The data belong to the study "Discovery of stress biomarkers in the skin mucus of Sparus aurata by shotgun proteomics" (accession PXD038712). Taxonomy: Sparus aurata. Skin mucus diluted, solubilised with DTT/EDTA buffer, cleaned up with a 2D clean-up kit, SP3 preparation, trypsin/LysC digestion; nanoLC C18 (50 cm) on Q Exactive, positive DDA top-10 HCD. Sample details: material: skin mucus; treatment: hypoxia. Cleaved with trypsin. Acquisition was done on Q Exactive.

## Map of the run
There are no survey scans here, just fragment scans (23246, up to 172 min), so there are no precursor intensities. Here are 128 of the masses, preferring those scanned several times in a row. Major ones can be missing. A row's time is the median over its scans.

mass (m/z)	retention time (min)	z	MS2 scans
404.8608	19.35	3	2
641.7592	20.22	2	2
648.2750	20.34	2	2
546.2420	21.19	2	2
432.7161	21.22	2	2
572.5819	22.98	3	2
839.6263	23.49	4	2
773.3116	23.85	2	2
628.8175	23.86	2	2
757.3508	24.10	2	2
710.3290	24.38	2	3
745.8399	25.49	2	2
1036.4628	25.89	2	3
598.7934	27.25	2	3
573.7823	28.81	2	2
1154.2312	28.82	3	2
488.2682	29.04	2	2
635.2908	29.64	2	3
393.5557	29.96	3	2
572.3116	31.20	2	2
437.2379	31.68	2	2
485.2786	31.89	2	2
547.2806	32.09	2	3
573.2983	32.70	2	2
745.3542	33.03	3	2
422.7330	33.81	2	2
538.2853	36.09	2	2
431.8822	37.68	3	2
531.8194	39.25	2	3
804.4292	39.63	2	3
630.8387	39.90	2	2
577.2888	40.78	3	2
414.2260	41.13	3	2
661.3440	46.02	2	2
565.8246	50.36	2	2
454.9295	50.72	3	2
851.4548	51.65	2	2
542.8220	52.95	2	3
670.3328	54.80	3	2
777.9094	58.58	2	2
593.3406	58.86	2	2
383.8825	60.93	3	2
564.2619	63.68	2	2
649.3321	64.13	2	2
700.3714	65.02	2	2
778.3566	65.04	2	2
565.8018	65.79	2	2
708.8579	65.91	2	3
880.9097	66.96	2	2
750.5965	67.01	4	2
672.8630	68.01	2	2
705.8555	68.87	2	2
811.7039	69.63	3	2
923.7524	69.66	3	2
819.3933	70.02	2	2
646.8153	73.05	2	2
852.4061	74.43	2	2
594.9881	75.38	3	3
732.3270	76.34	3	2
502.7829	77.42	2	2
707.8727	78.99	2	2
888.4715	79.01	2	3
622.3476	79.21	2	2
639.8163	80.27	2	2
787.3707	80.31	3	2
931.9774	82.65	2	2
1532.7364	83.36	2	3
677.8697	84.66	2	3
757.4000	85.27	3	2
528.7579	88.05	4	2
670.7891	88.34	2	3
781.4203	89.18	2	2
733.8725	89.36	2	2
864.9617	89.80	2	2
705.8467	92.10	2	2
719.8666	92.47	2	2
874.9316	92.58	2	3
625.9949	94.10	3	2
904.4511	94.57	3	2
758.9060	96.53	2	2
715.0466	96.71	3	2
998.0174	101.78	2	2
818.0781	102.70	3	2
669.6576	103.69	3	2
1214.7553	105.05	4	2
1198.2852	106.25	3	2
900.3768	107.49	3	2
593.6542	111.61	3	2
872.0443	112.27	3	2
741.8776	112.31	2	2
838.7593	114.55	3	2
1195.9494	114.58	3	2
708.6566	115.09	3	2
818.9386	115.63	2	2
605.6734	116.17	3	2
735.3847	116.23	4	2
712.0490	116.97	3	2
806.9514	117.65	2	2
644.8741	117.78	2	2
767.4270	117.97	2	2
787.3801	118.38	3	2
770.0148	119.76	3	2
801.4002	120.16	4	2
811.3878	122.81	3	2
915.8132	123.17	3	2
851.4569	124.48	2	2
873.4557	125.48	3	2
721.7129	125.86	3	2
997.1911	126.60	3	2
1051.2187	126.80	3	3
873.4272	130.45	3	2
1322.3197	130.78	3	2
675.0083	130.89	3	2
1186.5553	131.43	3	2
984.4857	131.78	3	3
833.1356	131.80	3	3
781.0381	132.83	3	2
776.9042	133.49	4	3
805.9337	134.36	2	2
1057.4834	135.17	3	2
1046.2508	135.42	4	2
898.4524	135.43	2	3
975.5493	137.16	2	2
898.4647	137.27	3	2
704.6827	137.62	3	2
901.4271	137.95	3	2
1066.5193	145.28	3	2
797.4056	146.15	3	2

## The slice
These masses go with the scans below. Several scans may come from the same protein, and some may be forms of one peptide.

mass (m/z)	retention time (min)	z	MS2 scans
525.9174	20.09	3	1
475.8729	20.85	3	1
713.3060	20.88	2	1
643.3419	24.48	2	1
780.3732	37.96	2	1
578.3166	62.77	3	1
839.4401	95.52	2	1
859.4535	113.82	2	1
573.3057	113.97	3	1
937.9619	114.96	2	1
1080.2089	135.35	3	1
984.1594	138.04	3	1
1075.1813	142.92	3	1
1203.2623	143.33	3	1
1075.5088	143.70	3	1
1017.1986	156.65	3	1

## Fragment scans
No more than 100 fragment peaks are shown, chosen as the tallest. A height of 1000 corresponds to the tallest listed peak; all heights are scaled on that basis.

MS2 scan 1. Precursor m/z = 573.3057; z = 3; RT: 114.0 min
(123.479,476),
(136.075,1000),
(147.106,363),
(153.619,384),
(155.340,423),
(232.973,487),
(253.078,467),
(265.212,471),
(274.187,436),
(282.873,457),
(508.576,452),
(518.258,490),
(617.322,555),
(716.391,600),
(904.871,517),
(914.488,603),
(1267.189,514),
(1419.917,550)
Match: ALYVDLEPTVVDEVR
Confidence: 90%
From: Tubulin alpha chain (tuba5, A0A671U7Z7)
Ions assigned: {"274.187": "y2", "518.258": "y4", "617.322": "y5", "716.391": "y6", "914.488": "y8", "136.075": "imm Y"}

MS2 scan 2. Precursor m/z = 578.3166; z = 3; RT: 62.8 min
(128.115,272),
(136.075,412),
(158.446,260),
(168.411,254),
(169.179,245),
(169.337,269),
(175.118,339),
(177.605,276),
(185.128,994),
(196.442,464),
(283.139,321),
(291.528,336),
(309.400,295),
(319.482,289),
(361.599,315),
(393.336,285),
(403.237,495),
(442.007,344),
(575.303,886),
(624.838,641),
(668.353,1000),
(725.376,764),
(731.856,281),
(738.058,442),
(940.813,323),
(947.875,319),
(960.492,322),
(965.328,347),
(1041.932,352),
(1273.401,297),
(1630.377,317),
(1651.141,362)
Match: LAVNSVTAGDYTRPLR
Confidence: 90%
From: Translin (TSN, A0A671XMP1)
Ions assigned: {"175.118": "y1", "403.237": "y6^2+", "575.303": "y10^2+", "624.838": "y11^2+", "668.353": "y12^2+", "725.376": "y13^2+", "185.128": "b2", "960.492": "y8-17", "136.075": "imm Y"}

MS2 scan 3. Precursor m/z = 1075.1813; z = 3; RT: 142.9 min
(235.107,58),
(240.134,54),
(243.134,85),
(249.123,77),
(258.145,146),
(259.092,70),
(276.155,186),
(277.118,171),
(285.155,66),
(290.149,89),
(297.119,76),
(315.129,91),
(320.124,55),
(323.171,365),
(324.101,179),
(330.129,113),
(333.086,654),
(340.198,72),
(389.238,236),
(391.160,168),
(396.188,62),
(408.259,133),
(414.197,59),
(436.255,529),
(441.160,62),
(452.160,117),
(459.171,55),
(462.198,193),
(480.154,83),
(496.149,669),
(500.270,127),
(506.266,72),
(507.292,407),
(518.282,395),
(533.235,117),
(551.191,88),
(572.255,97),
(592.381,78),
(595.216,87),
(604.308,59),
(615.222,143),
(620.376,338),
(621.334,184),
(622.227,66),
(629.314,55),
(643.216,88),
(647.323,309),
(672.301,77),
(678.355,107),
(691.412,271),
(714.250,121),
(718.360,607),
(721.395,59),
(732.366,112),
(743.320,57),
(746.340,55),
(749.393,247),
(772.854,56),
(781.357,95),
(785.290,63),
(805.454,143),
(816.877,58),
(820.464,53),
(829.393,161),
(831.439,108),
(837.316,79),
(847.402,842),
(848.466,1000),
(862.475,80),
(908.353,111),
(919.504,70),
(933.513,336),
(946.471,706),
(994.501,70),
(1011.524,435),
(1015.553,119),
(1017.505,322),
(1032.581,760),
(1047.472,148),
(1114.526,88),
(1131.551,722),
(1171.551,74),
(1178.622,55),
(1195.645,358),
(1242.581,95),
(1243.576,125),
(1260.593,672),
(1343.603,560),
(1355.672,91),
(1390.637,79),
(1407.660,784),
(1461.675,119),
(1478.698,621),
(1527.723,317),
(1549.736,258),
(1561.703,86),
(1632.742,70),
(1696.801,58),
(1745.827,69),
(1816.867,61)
Match: ALPPQIANGAVYC(cam)GDFAAFENAVEAEELEK
Confidence: 99%
From: SH3 domain-binding glutamic acid-rich-like protein 3 (zgc:153284, A0A671VR41)
Ions assigned: {"276.155": "y2", "389.238": "y3", "518.282": "y4", "647.323": "y5", "718.360": "y6", "847.402": "y7", "946.471": "y8", "1017.505": "y9", "1131.551": "y10", "1260.593": "y11", "1407.660": "y12", "1478.698": "y13", "1549.736": "y14", "1696.801": "y15", "507.292": "b5", "620.376": "b6", "691.412": "b7", "805.454": "b8", "862.475": "b9", "933.513": "b10", "1032.581": "b11", "1195.645": "b12", "1355.672": "b13", "1527.723": "b15", "1745.827": "b17", "1816.867": "b18", "258.145": "y2-18", "500.270": "y4-18", "629.314": "y5-18", "829.393": "y7-18", "1114.526": "y10-17", "1242.581": "y11-18", "1243.576": "y11-17", "1390.637": "y12-17", "1461.675": "y13-17", "1015.553": "b11-17", "1178.622": "b12-17", "592.381": "a6", "243.134": "internal EL", "249.123": "internal FE-28", "259.092": "internal EE", "277.118": "internal FE", "285.155": "internal NAV", "290.149": "internal FAA", "297.119": "internal ENA-18", "315.129": "internal ENA", "320.124": "internal GDF", "323.171": "internal PPQ", "324.101": "internal YC(cam)", "330.129": "internal EAE", "333.086": "internal C(cam)GD", "391.160": "internal FEN", "414.197": "internal ENAV", "436.255": "internal LPPQ", "459.171": "internal EAEE", "462.198": "internal AFEN", "480.154": "internal C(cam)GDF", "496.149": "internal YC(cam)GD", "621.334": "internal PPQIAN"}

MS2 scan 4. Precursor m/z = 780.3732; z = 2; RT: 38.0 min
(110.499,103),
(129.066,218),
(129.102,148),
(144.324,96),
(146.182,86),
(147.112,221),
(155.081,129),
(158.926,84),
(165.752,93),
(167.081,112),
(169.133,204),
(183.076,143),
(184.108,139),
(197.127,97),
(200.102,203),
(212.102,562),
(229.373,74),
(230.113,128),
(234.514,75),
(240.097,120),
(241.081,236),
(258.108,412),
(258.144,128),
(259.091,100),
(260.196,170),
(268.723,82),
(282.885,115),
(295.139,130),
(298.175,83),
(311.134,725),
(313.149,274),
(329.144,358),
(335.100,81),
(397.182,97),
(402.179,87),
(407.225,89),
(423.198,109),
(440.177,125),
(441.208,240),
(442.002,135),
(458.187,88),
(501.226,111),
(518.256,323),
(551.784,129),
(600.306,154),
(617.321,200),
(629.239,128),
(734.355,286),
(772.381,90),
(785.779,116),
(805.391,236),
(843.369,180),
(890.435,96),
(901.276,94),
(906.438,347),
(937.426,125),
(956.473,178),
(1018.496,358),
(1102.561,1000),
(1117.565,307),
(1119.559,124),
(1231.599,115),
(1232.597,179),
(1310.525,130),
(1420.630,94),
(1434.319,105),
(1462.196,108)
Match: EAQEPVTASEEEIK
Confidence: 85%
Lower-ranked matches: EQAEPVTASEEEIK 10%
From: Ribonucleoside-diphosphate reductase (RRM1, A0A671VWQ9)
Ions assigned (top candidate): {"147.112": "y1", "260.196": "y2", "734.355": "y6", "805.391": "y7", "906.438": "y8", "1102.561": "y10", "551.784": "y10^2+", "1231.599": "y11", "329.144": "b3", "458.187": "b4", "129.102": "y1-18", "183.076": "b2-18", "311.134": "b3-18", "440.177": "b4-18", "298.175": "internal PVT"}

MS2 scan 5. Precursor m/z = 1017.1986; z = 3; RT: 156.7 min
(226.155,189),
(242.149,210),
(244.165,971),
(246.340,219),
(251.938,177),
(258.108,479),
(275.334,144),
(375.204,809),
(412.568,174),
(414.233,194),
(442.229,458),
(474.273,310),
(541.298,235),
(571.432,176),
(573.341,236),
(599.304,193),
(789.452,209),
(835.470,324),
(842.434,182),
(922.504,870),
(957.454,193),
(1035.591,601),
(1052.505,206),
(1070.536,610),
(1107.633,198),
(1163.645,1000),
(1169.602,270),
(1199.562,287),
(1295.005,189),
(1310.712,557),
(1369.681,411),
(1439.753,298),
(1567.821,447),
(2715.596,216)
Match: GLVDGVTEADLVEALQEFGAISYVVVMPK
Confidence: 99%
From: Heterogeneous nuclear ribonucleoprotein L (HNRNPL, A0A671URG9)
Ions assigned: {"244.165": "y2", "375.204": "y3", "474.273": "y4", "573.341": "y5", "835.470": "y7", "922.504": "y8", "1035.591": "y9", "1163.645": "y11", "1310.712": "y12", "1439.753": "y13", "1567.821": "y14", "442.229": "b5", "541.298": "b6", "842.434": "b9", "957.454": "b10", "1070.536": "b11", "1169.602": "b12", "1369.681": "b14", "226.155": "y2-18", "414.233": "a5", "242.149": "internal LQ", "258.108": "internal QE"}

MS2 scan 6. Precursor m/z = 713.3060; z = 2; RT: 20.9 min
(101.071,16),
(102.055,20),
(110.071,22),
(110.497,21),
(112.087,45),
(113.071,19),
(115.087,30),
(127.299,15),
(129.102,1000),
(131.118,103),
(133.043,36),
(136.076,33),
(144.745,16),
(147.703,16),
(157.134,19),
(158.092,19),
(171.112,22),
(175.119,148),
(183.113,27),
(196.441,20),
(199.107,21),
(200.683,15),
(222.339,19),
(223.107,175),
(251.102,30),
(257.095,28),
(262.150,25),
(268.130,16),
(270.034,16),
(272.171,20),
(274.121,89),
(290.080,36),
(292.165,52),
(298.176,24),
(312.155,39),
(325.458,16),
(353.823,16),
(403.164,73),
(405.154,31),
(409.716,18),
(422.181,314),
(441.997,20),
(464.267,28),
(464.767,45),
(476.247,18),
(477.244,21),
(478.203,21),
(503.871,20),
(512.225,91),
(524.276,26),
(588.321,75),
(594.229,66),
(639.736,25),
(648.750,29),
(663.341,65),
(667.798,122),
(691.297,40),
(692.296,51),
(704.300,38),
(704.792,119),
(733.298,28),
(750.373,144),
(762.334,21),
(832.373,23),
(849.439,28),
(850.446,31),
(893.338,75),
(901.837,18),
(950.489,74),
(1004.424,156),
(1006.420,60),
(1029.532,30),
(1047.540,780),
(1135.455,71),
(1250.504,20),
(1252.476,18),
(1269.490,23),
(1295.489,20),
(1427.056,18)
Match: LC(cam)ELC(cam)RGDC(cam)SR
Confidence: 99%
From: Serotransferrin (Tf, F2YLA1)
Ions assigned: {"175.119": "y1", "262.150": "y2", "422.181": "y3", "594.229": "y5", "512.225": "y8^2+", "274.121": "b2", "403.164": "b3", "832.373": "b6", "1004.424": "b8", "158.092": "y1-17", "405.154": "y3-17", "733.298": "y6-17", "893.338": "y7-17", "1006.420": "y8-17", "1135.455": "y9-17", "1295.489": "y10-17", "704.300": "precursor-18^2+", "704.792": "precursor-17^2+", "102.055": "imm E", "112.087": "imm R-17", "133.043": "imm C(cam)"}
Looks chimeric with: SYKPTVSSVSQSR [z=2] - b2 251.102, b4 476.247, y4 477.244, y6 663.341, y7 750.373, y8 849.439, y9 950.489, y10 1047.540

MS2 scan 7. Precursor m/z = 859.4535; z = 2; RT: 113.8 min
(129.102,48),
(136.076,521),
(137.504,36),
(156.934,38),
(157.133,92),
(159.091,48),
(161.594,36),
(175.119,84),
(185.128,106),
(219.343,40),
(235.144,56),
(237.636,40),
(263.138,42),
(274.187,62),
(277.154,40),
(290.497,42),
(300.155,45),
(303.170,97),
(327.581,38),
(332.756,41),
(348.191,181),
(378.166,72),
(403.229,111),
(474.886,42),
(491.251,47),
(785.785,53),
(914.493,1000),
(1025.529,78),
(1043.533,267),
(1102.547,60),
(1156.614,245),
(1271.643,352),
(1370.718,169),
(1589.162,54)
Match: ALYVDLEPTVVDEVR
Confidence: 99%
From: Tubulin alpha chain (tuba5, A0A671U7Z7)
Ions assigned: {"175.119": "y1", "274.187": "y2", "403.229": "y3", "914.493": "y8", "1043.533": "y9", "1156.614": "y10", "1271.643": "y11", "1370.718": "y12", "185.128": "b2", "348.191": "b3", "1025.529": "y9-18", "157.133": "a2", "235.144": "internal YV-28", "263.138": "internal YV", "277.154": "internal LY", "378.166": "internal YVD", "491.251": "internal LYVD", "136.076": "imm Y"}

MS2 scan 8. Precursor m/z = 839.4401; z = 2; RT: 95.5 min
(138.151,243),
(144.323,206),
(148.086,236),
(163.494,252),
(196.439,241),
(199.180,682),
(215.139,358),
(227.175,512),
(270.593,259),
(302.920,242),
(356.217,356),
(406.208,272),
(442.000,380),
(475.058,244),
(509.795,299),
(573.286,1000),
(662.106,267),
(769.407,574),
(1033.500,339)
Match: IIEINYYPVPEAEK
Confidence: 90%
From: Ribonucleoside-diphosphate reductase (RRM1, A0A671VWQ9)
Ions assigned: {"573.286": "y5", "769.407": "y7", "227.175": "b2", "356.217": "b3", "199.180": "a2"}

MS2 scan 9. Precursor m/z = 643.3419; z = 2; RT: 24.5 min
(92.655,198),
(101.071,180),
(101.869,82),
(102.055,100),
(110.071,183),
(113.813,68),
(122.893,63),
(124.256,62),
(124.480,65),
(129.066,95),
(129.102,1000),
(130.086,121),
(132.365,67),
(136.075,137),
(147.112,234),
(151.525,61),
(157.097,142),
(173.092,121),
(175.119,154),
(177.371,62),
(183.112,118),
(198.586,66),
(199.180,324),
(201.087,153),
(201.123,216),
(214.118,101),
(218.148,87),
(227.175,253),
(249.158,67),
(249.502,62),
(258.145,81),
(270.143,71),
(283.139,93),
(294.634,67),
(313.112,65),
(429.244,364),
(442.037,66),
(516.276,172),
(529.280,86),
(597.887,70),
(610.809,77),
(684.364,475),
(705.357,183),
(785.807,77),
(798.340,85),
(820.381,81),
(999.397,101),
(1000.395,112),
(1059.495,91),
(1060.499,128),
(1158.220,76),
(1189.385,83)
Match: LLSSSNPASPGGAK
Confidence: 90%
From: Uncharacterized protein (A0A671XCU6)
Ions assigned: {"147.112": "y1", "218.148": "y2", "429.244": "y5", "516.276": "y6", "684.364": "y8", "1059.495": "y12", "227.175": "b2", "129.102": "y1-18", "130.086": "y1-17", "201.123": "y2-17", "258.145": "y3-17", "199.180": "a2", "283.139": "internal NPA"}

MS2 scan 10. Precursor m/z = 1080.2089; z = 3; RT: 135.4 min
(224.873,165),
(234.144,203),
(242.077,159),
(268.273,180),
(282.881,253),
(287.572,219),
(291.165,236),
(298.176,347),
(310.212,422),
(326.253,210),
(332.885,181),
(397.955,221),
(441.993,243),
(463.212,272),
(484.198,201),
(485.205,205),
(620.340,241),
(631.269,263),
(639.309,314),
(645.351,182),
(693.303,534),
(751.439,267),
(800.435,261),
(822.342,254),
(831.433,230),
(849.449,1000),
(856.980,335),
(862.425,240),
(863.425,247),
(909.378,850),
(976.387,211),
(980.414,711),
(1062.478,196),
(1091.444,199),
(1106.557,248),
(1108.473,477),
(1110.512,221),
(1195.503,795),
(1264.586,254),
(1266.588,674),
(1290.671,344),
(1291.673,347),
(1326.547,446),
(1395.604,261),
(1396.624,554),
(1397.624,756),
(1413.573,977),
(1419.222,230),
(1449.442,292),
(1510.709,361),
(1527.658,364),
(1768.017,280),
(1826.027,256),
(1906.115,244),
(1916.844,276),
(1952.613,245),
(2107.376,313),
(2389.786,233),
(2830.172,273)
Match: no peptide assigned

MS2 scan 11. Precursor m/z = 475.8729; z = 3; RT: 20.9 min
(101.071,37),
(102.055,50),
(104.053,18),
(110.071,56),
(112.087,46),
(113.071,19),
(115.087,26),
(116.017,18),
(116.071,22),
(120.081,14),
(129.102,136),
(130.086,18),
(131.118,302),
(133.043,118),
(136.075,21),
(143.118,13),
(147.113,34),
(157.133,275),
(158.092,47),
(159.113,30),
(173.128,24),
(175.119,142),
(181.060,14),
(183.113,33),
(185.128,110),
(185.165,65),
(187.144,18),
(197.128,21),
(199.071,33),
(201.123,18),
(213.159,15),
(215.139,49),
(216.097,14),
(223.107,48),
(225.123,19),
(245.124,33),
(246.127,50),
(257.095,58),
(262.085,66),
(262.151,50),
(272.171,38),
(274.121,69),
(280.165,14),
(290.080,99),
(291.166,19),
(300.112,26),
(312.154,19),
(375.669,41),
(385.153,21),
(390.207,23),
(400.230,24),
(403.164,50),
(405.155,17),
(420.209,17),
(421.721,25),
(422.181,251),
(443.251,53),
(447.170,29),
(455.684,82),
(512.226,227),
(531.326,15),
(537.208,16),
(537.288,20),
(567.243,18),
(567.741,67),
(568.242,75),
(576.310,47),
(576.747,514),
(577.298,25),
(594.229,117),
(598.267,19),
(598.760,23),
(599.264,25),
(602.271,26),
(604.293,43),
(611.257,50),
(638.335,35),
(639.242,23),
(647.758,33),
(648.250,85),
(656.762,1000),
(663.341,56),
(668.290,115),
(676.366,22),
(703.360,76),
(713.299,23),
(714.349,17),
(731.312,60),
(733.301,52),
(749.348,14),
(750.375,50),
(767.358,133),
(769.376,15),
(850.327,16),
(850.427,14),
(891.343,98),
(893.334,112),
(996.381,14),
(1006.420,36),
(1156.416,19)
Same neutral mass as scan 6, at another charge and at about the same time. Shared peaks include that scan's b2, b3, y1, y2, y3, y5 and y8^2+.
Match: LC(cam)ELC(cam)RGDC(cam)SR
Confidence: 99%
From: Serotransferrin (Tf, F2YLA1)
Ions assigned: {"175.119": "y1", "262.151": "y2", "422.181": "y3", "537.208": "y4", "594.229": "y5", "375.669": "y6^2+", "455.684": "y7^2+", "512.226": "y8^2+", "576.747": "y9^2+", "656.762": "y10^2+", "274.121": "b2", "403.164": "b3", "158.092": "y1-17", "245.124": "y2-17", "405.155": "y3-17", "733.301": "y6-17", "893.334": "y7-17", "447.170": "y7-17^2+", "1006.420": "y8-17", "567.741": "y9-18^2+", "647.758": "y10-18^2+", "648.250": "y10-17^2+", "385.153": "b3-18", "246.127": "a2", "713.299": "precursor^2+", "262.085": "internal C(cam)E-28", "290.080": "internal C(cam)E", "102.055": "imm E", "112.087": "imm R-17", "133.043": "imm C(cam)", "568.242": "y9-18^2+ isotope"}
Looks chimeric with: SYKPTVSSVSQSR [z=3] - y3 390.207, y5 576.310, b5 577.298, y6 663.341, b6 676.366, y7 750.375, b8 850.427

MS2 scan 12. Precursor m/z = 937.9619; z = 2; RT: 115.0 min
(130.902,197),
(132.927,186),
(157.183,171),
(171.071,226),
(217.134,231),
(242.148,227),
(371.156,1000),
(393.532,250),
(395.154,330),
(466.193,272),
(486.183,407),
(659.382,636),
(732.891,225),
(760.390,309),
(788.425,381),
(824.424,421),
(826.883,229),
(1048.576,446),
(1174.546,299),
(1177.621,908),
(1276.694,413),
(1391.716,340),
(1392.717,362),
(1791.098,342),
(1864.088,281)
Match: (ac)-ADPSADVEFLEGAEVRK
Confidence: 90%
From: Scaffold attachment factor B (safb, A0A671VNI5)
Ions assigned: {"659.382": "y6", "788.425": "y7", "1048.576": "y9", "1177.621": "y10", "1276.694": "y11", "1391.716": "y12", "395.154": "b4-18", "466.193": "b5-18", "371.156": "internal DPSA", "1392.717": "y12 isotope"}

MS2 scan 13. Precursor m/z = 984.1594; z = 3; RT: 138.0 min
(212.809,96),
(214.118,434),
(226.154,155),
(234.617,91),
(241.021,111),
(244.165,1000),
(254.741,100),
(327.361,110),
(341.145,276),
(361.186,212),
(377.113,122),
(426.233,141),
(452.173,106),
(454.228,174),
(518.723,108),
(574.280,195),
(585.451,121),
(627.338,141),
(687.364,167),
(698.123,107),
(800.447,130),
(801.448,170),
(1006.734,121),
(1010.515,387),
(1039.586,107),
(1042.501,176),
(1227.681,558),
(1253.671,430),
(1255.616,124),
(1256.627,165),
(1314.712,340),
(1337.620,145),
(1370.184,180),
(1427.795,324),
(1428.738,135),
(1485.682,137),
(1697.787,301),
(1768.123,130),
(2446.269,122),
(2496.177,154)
Match: NVFSFYLNRNPDTEPGGELLLGGTDPK
Confidence: 90%
From: Cathepsin D (CTSDb, A0A024CHZ8)
Ions assigned: {"244.165": "y2", "574.280": "y6", "687.364": "y7", "800.447": "y8", "1253.671": "y13", "627.338": "y13^2+", "214.118": "b2", "361.186": "b3", "1255.616": "b10", "1697.787": "b14", "226.154": "y2-18", "341.145": "internal EPGG", "454.228": "internal PGGEL", "1256.627": "b10 isotope"}

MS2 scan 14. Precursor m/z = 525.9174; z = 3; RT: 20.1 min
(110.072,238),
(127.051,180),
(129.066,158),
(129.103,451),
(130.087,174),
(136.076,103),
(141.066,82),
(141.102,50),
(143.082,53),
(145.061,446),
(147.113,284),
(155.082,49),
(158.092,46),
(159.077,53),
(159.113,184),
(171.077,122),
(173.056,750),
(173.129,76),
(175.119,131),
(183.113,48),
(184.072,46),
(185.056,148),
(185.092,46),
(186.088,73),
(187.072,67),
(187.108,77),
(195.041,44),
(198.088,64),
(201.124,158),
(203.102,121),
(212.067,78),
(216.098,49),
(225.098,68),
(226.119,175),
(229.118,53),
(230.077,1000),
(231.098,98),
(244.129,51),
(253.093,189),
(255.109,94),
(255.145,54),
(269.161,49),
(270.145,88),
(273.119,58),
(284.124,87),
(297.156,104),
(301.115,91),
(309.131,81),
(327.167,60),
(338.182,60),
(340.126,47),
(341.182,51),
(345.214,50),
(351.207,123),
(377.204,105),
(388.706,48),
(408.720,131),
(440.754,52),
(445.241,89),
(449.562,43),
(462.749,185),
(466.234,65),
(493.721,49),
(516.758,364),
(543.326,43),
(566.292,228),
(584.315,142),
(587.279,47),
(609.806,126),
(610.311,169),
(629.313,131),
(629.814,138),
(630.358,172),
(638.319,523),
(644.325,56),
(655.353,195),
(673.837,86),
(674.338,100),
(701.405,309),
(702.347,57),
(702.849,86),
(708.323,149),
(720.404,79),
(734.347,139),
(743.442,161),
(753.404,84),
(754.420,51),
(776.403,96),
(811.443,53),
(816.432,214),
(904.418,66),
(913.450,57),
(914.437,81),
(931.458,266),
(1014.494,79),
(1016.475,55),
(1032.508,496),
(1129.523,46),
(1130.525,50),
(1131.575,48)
Match: DGGAGSVTDDGNRNLK
Confidence: 99%
From: UDP-N-acetylhexosamine pyrophosphorylase (UAP1, A0A671W0J6)
Ions assigned: {"147.113": "y1", "701.405": "y6", "351.207": "y6^2+", "816.432": "y7", "408.720": "y7^2+", "931.458": "y8", "466.234": "y8^2+", "1032.508": "y9", "516.758": "y9^2+", "1131.575": "y10", "566.292": "y10^2+", "609.806": "y11^2+", "638.319": "y12^2+", "673.837": "y13^2+", "449.562": "y13^3+", "702.347": "y14^2+", "173.056": "b2", "230.077": "b3", "301.115": "b4", "129.103": "y1-18", "130.087": "y1-17", "913.450": "y8-18", "914.437": "y8-17", "1014.494": "y9-18", "629.313": "y12-18^2+", "212.067": "b3-18", "340.126": "b5-18", "145.061": "a2", "273.119": "a4", "129.066": "internal GA", "159.113": "internal SV-28", "173.129": "internal VT-28", "183.113": "internal VT-18", "186.088": "internal GGA", "187.108": "internal SV", "198.088": "internal AGS-18", "201.124": "internal VT", "216.098": "internal AGS", "226.119": "internal GSV-18", "244.129": "internal GSV", "610.311": "y11^2+ isotope", "629.814": "y12-18^2+ isotope", "674.338": "y13^2+ isotope", "702.849": "y14^2+ isotope"}

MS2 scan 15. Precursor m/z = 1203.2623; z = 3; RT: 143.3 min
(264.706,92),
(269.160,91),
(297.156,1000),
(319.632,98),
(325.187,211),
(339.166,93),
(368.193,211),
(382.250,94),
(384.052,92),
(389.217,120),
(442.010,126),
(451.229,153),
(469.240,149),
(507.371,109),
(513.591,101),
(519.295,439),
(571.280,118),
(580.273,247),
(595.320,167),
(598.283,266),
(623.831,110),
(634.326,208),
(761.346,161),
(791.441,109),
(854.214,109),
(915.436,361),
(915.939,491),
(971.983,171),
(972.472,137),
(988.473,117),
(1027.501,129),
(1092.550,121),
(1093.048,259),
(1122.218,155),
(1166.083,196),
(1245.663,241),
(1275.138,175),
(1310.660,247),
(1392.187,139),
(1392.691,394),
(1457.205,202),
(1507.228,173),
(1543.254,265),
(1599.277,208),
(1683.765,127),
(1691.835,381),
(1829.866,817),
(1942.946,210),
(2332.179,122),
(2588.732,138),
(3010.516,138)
Match: NLPAQATEYAFAFIQIPQDEDARADVVDC(cam)IVK
Confidence: 90%
From: Staphylococcal nuclease domain-containing protein (SND1, A0A671Z3A8)
Ions assigned: {"519.295": "y4", "634.326": "y5", "1245.663": "y11", "1829.866": "y16", "915.436": "y16^2+", "1942.946": "y17", "971.983": "y17^2+", "1092.550": "y19^2+", "1166.083": "y20^2+", "1275.138": "y22^2+", "1310.660": "y23^2+", "1392.187": "y24^2+", "1507.228": "y26^2+", "325.187": "b3", "595.320": "b6", "988.473": "b9", "1027.501": "y18-17^2+", "297.156": "internal PAQ", "368.193": "internal PAQA", "389.217": "internal FIQ", "469.240": "internal PAQAT", "598.283": "internal PAQATE", "915.939": "y16^2+ isotope", "1093.048": "y19^2+ isotope", "1392.691": "y24^2+ isotope"}

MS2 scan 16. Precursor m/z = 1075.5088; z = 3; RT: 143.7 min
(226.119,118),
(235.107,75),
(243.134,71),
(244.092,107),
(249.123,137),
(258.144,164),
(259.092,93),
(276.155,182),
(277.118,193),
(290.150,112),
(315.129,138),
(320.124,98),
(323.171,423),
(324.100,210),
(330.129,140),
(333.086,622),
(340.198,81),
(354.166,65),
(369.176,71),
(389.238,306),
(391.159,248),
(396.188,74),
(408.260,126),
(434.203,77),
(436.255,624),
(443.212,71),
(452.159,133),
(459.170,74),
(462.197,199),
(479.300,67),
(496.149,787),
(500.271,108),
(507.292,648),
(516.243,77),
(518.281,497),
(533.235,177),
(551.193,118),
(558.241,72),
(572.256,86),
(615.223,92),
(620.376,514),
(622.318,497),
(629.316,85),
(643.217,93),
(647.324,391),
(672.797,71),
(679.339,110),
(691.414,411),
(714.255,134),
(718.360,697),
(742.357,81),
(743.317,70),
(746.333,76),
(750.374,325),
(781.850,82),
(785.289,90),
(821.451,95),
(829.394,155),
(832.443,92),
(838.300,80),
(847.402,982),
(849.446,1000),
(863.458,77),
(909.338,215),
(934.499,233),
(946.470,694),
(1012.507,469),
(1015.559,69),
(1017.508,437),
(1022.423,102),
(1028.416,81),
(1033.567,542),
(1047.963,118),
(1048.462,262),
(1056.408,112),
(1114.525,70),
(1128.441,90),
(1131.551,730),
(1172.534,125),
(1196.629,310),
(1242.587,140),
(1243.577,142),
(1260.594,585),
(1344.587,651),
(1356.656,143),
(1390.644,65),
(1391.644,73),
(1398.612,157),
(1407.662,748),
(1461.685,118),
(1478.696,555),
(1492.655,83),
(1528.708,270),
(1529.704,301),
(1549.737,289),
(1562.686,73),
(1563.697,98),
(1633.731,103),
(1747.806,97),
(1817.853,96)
Relative to scan 3, this peptide measures about 0.98 Da heavier. The peaks in common include scan 3's y7, y8, y9, y10, y11, y12, y13 and y14. Shifted by that mass: that scan's b9 to 863.458, b10 to 934.499, b11 to 1033.567, b12 to 1196.629, b13 to 1356.656.
Match: ALPPQIAN(deam)GAVYC(cam)GDFAAFENAVEAEELEK
Confidence: 95%
From: SH3 domain-binding glutamic acid-rich-like protein 3 (zgc:153284, A0A671VR41)
Ions assigned: {"276.155": "y2", "389.238": "y3", "518.281": "y4", "647.324": "y5", "718.360": "y6", "847.402": "y7", "946.470": "y8", "1017.508": "y9", "1131.551": "y10", "1260.594": "y11", "1407.662": "y12", "1478.696": "y13", "1549.737": "y14", "507.292": "b5", "620.376": "b6", "691.414": "b7", "863.458": "b9", "934.499": "b10", "1033.567": "b11", "1196.629": "b12", "1356.656": "b13", "1528.708": "b15", "1817.853": "b18", "258.144": "y2-18", "500.271": "y4-18", "629.316": "y5-18", "829.394": "y7-18", "1114.525": "y10-17", "1242.587": "y11-18", "1243.577": "y11-17", "1390.644": "y12-17", "1172.534": "y21-18^2+", "1015.559": "b11-18", "479.300": "a5", "226.119": "internal PQ", "243.134": "internal EL", "244.092": "internal EN", "249.123": "internal FE-28", "259.092": "internal EE", "277.118": "internal FE", "290.150": "internal FAA", "315.129": "internal ENA", "320.124": "internal GDF", "323.171": "internal PPQ", "324.100": "internal YC(cam)", "330.129": "internal EAE", "333.086": "internal C(cam)GD", "391.159": "internal FEN", "436.255": "internal LPPQ", "443.212": "internal AEEL", "459.170": "internal EAEE", "462.197": "internal AFEN", "496.149": "internal YC(cam)GD", "622.318": "internal PPQIAN(deam)", "1391.644": "y12-17 isotope", "1529.704": "b15 isotope"}

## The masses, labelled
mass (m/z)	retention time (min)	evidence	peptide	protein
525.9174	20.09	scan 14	DGGAGSVTDDGNRNLK	UAP1
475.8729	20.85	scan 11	LC(cam)ELC(cam)RGDC(cam)SR	Serotransferrin (F2YLA1)
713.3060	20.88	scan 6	LC(cam)ELC(cam)RGDC(cam)SR	Serotransferrin (F2YLA1)
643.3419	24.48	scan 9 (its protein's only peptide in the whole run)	LLSSSNPASPGGAK	Uncharacterized protein (A0A671XCU6) (rests on one peptide)
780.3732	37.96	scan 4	EAQEPVTASEEEIK	RRM1
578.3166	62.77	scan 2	LAVNSVTAGDYTRPLR	TSN
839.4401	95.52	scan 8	IIEINYYPVPEAEK	RRM1
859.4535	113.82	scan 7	ALYVDLEPTVVDEVR	tuba5
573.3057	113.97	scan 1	ALYVDLEPTVVDEVR	tuba5
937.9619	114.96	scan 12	(ac)-ADPSADVEFLEGAEVRK	safb
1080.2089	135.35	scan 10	unknown	-
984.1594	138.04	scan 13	NVFSFYLNRNPDTEPGGELLLGGTDPK	CTSDb
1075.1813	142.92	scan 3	ALPPQIANGAVYC(cam)GDFAAFENAVEAEELEK	SH3 domain-binding glutamic acid-rich-like protein 3 (A0A671VR41)
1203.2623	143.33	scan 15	NLPAQATEYAFAFIQIPQDEDARADVVDC(cam)IVK	SND1
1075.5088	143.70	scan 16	ALPPQIAN(deam)GAVYC(cam)GDFAAFENAVEAEELEK	SH3 domain-binding glutamic acid-rich-like protein 3 (A0A671VR41)
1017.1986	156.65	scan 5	GLVDGVTEADLVEALQEFGAISYVVVMPK	HNRNPL

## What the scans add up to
- Scans 4 and 8: 2 peptides of Ribonucleoside-diphosphate reductase (RRM1, A0A671VWQ9). These scans cover residues 476-489 and 755-768 of its 790 residues.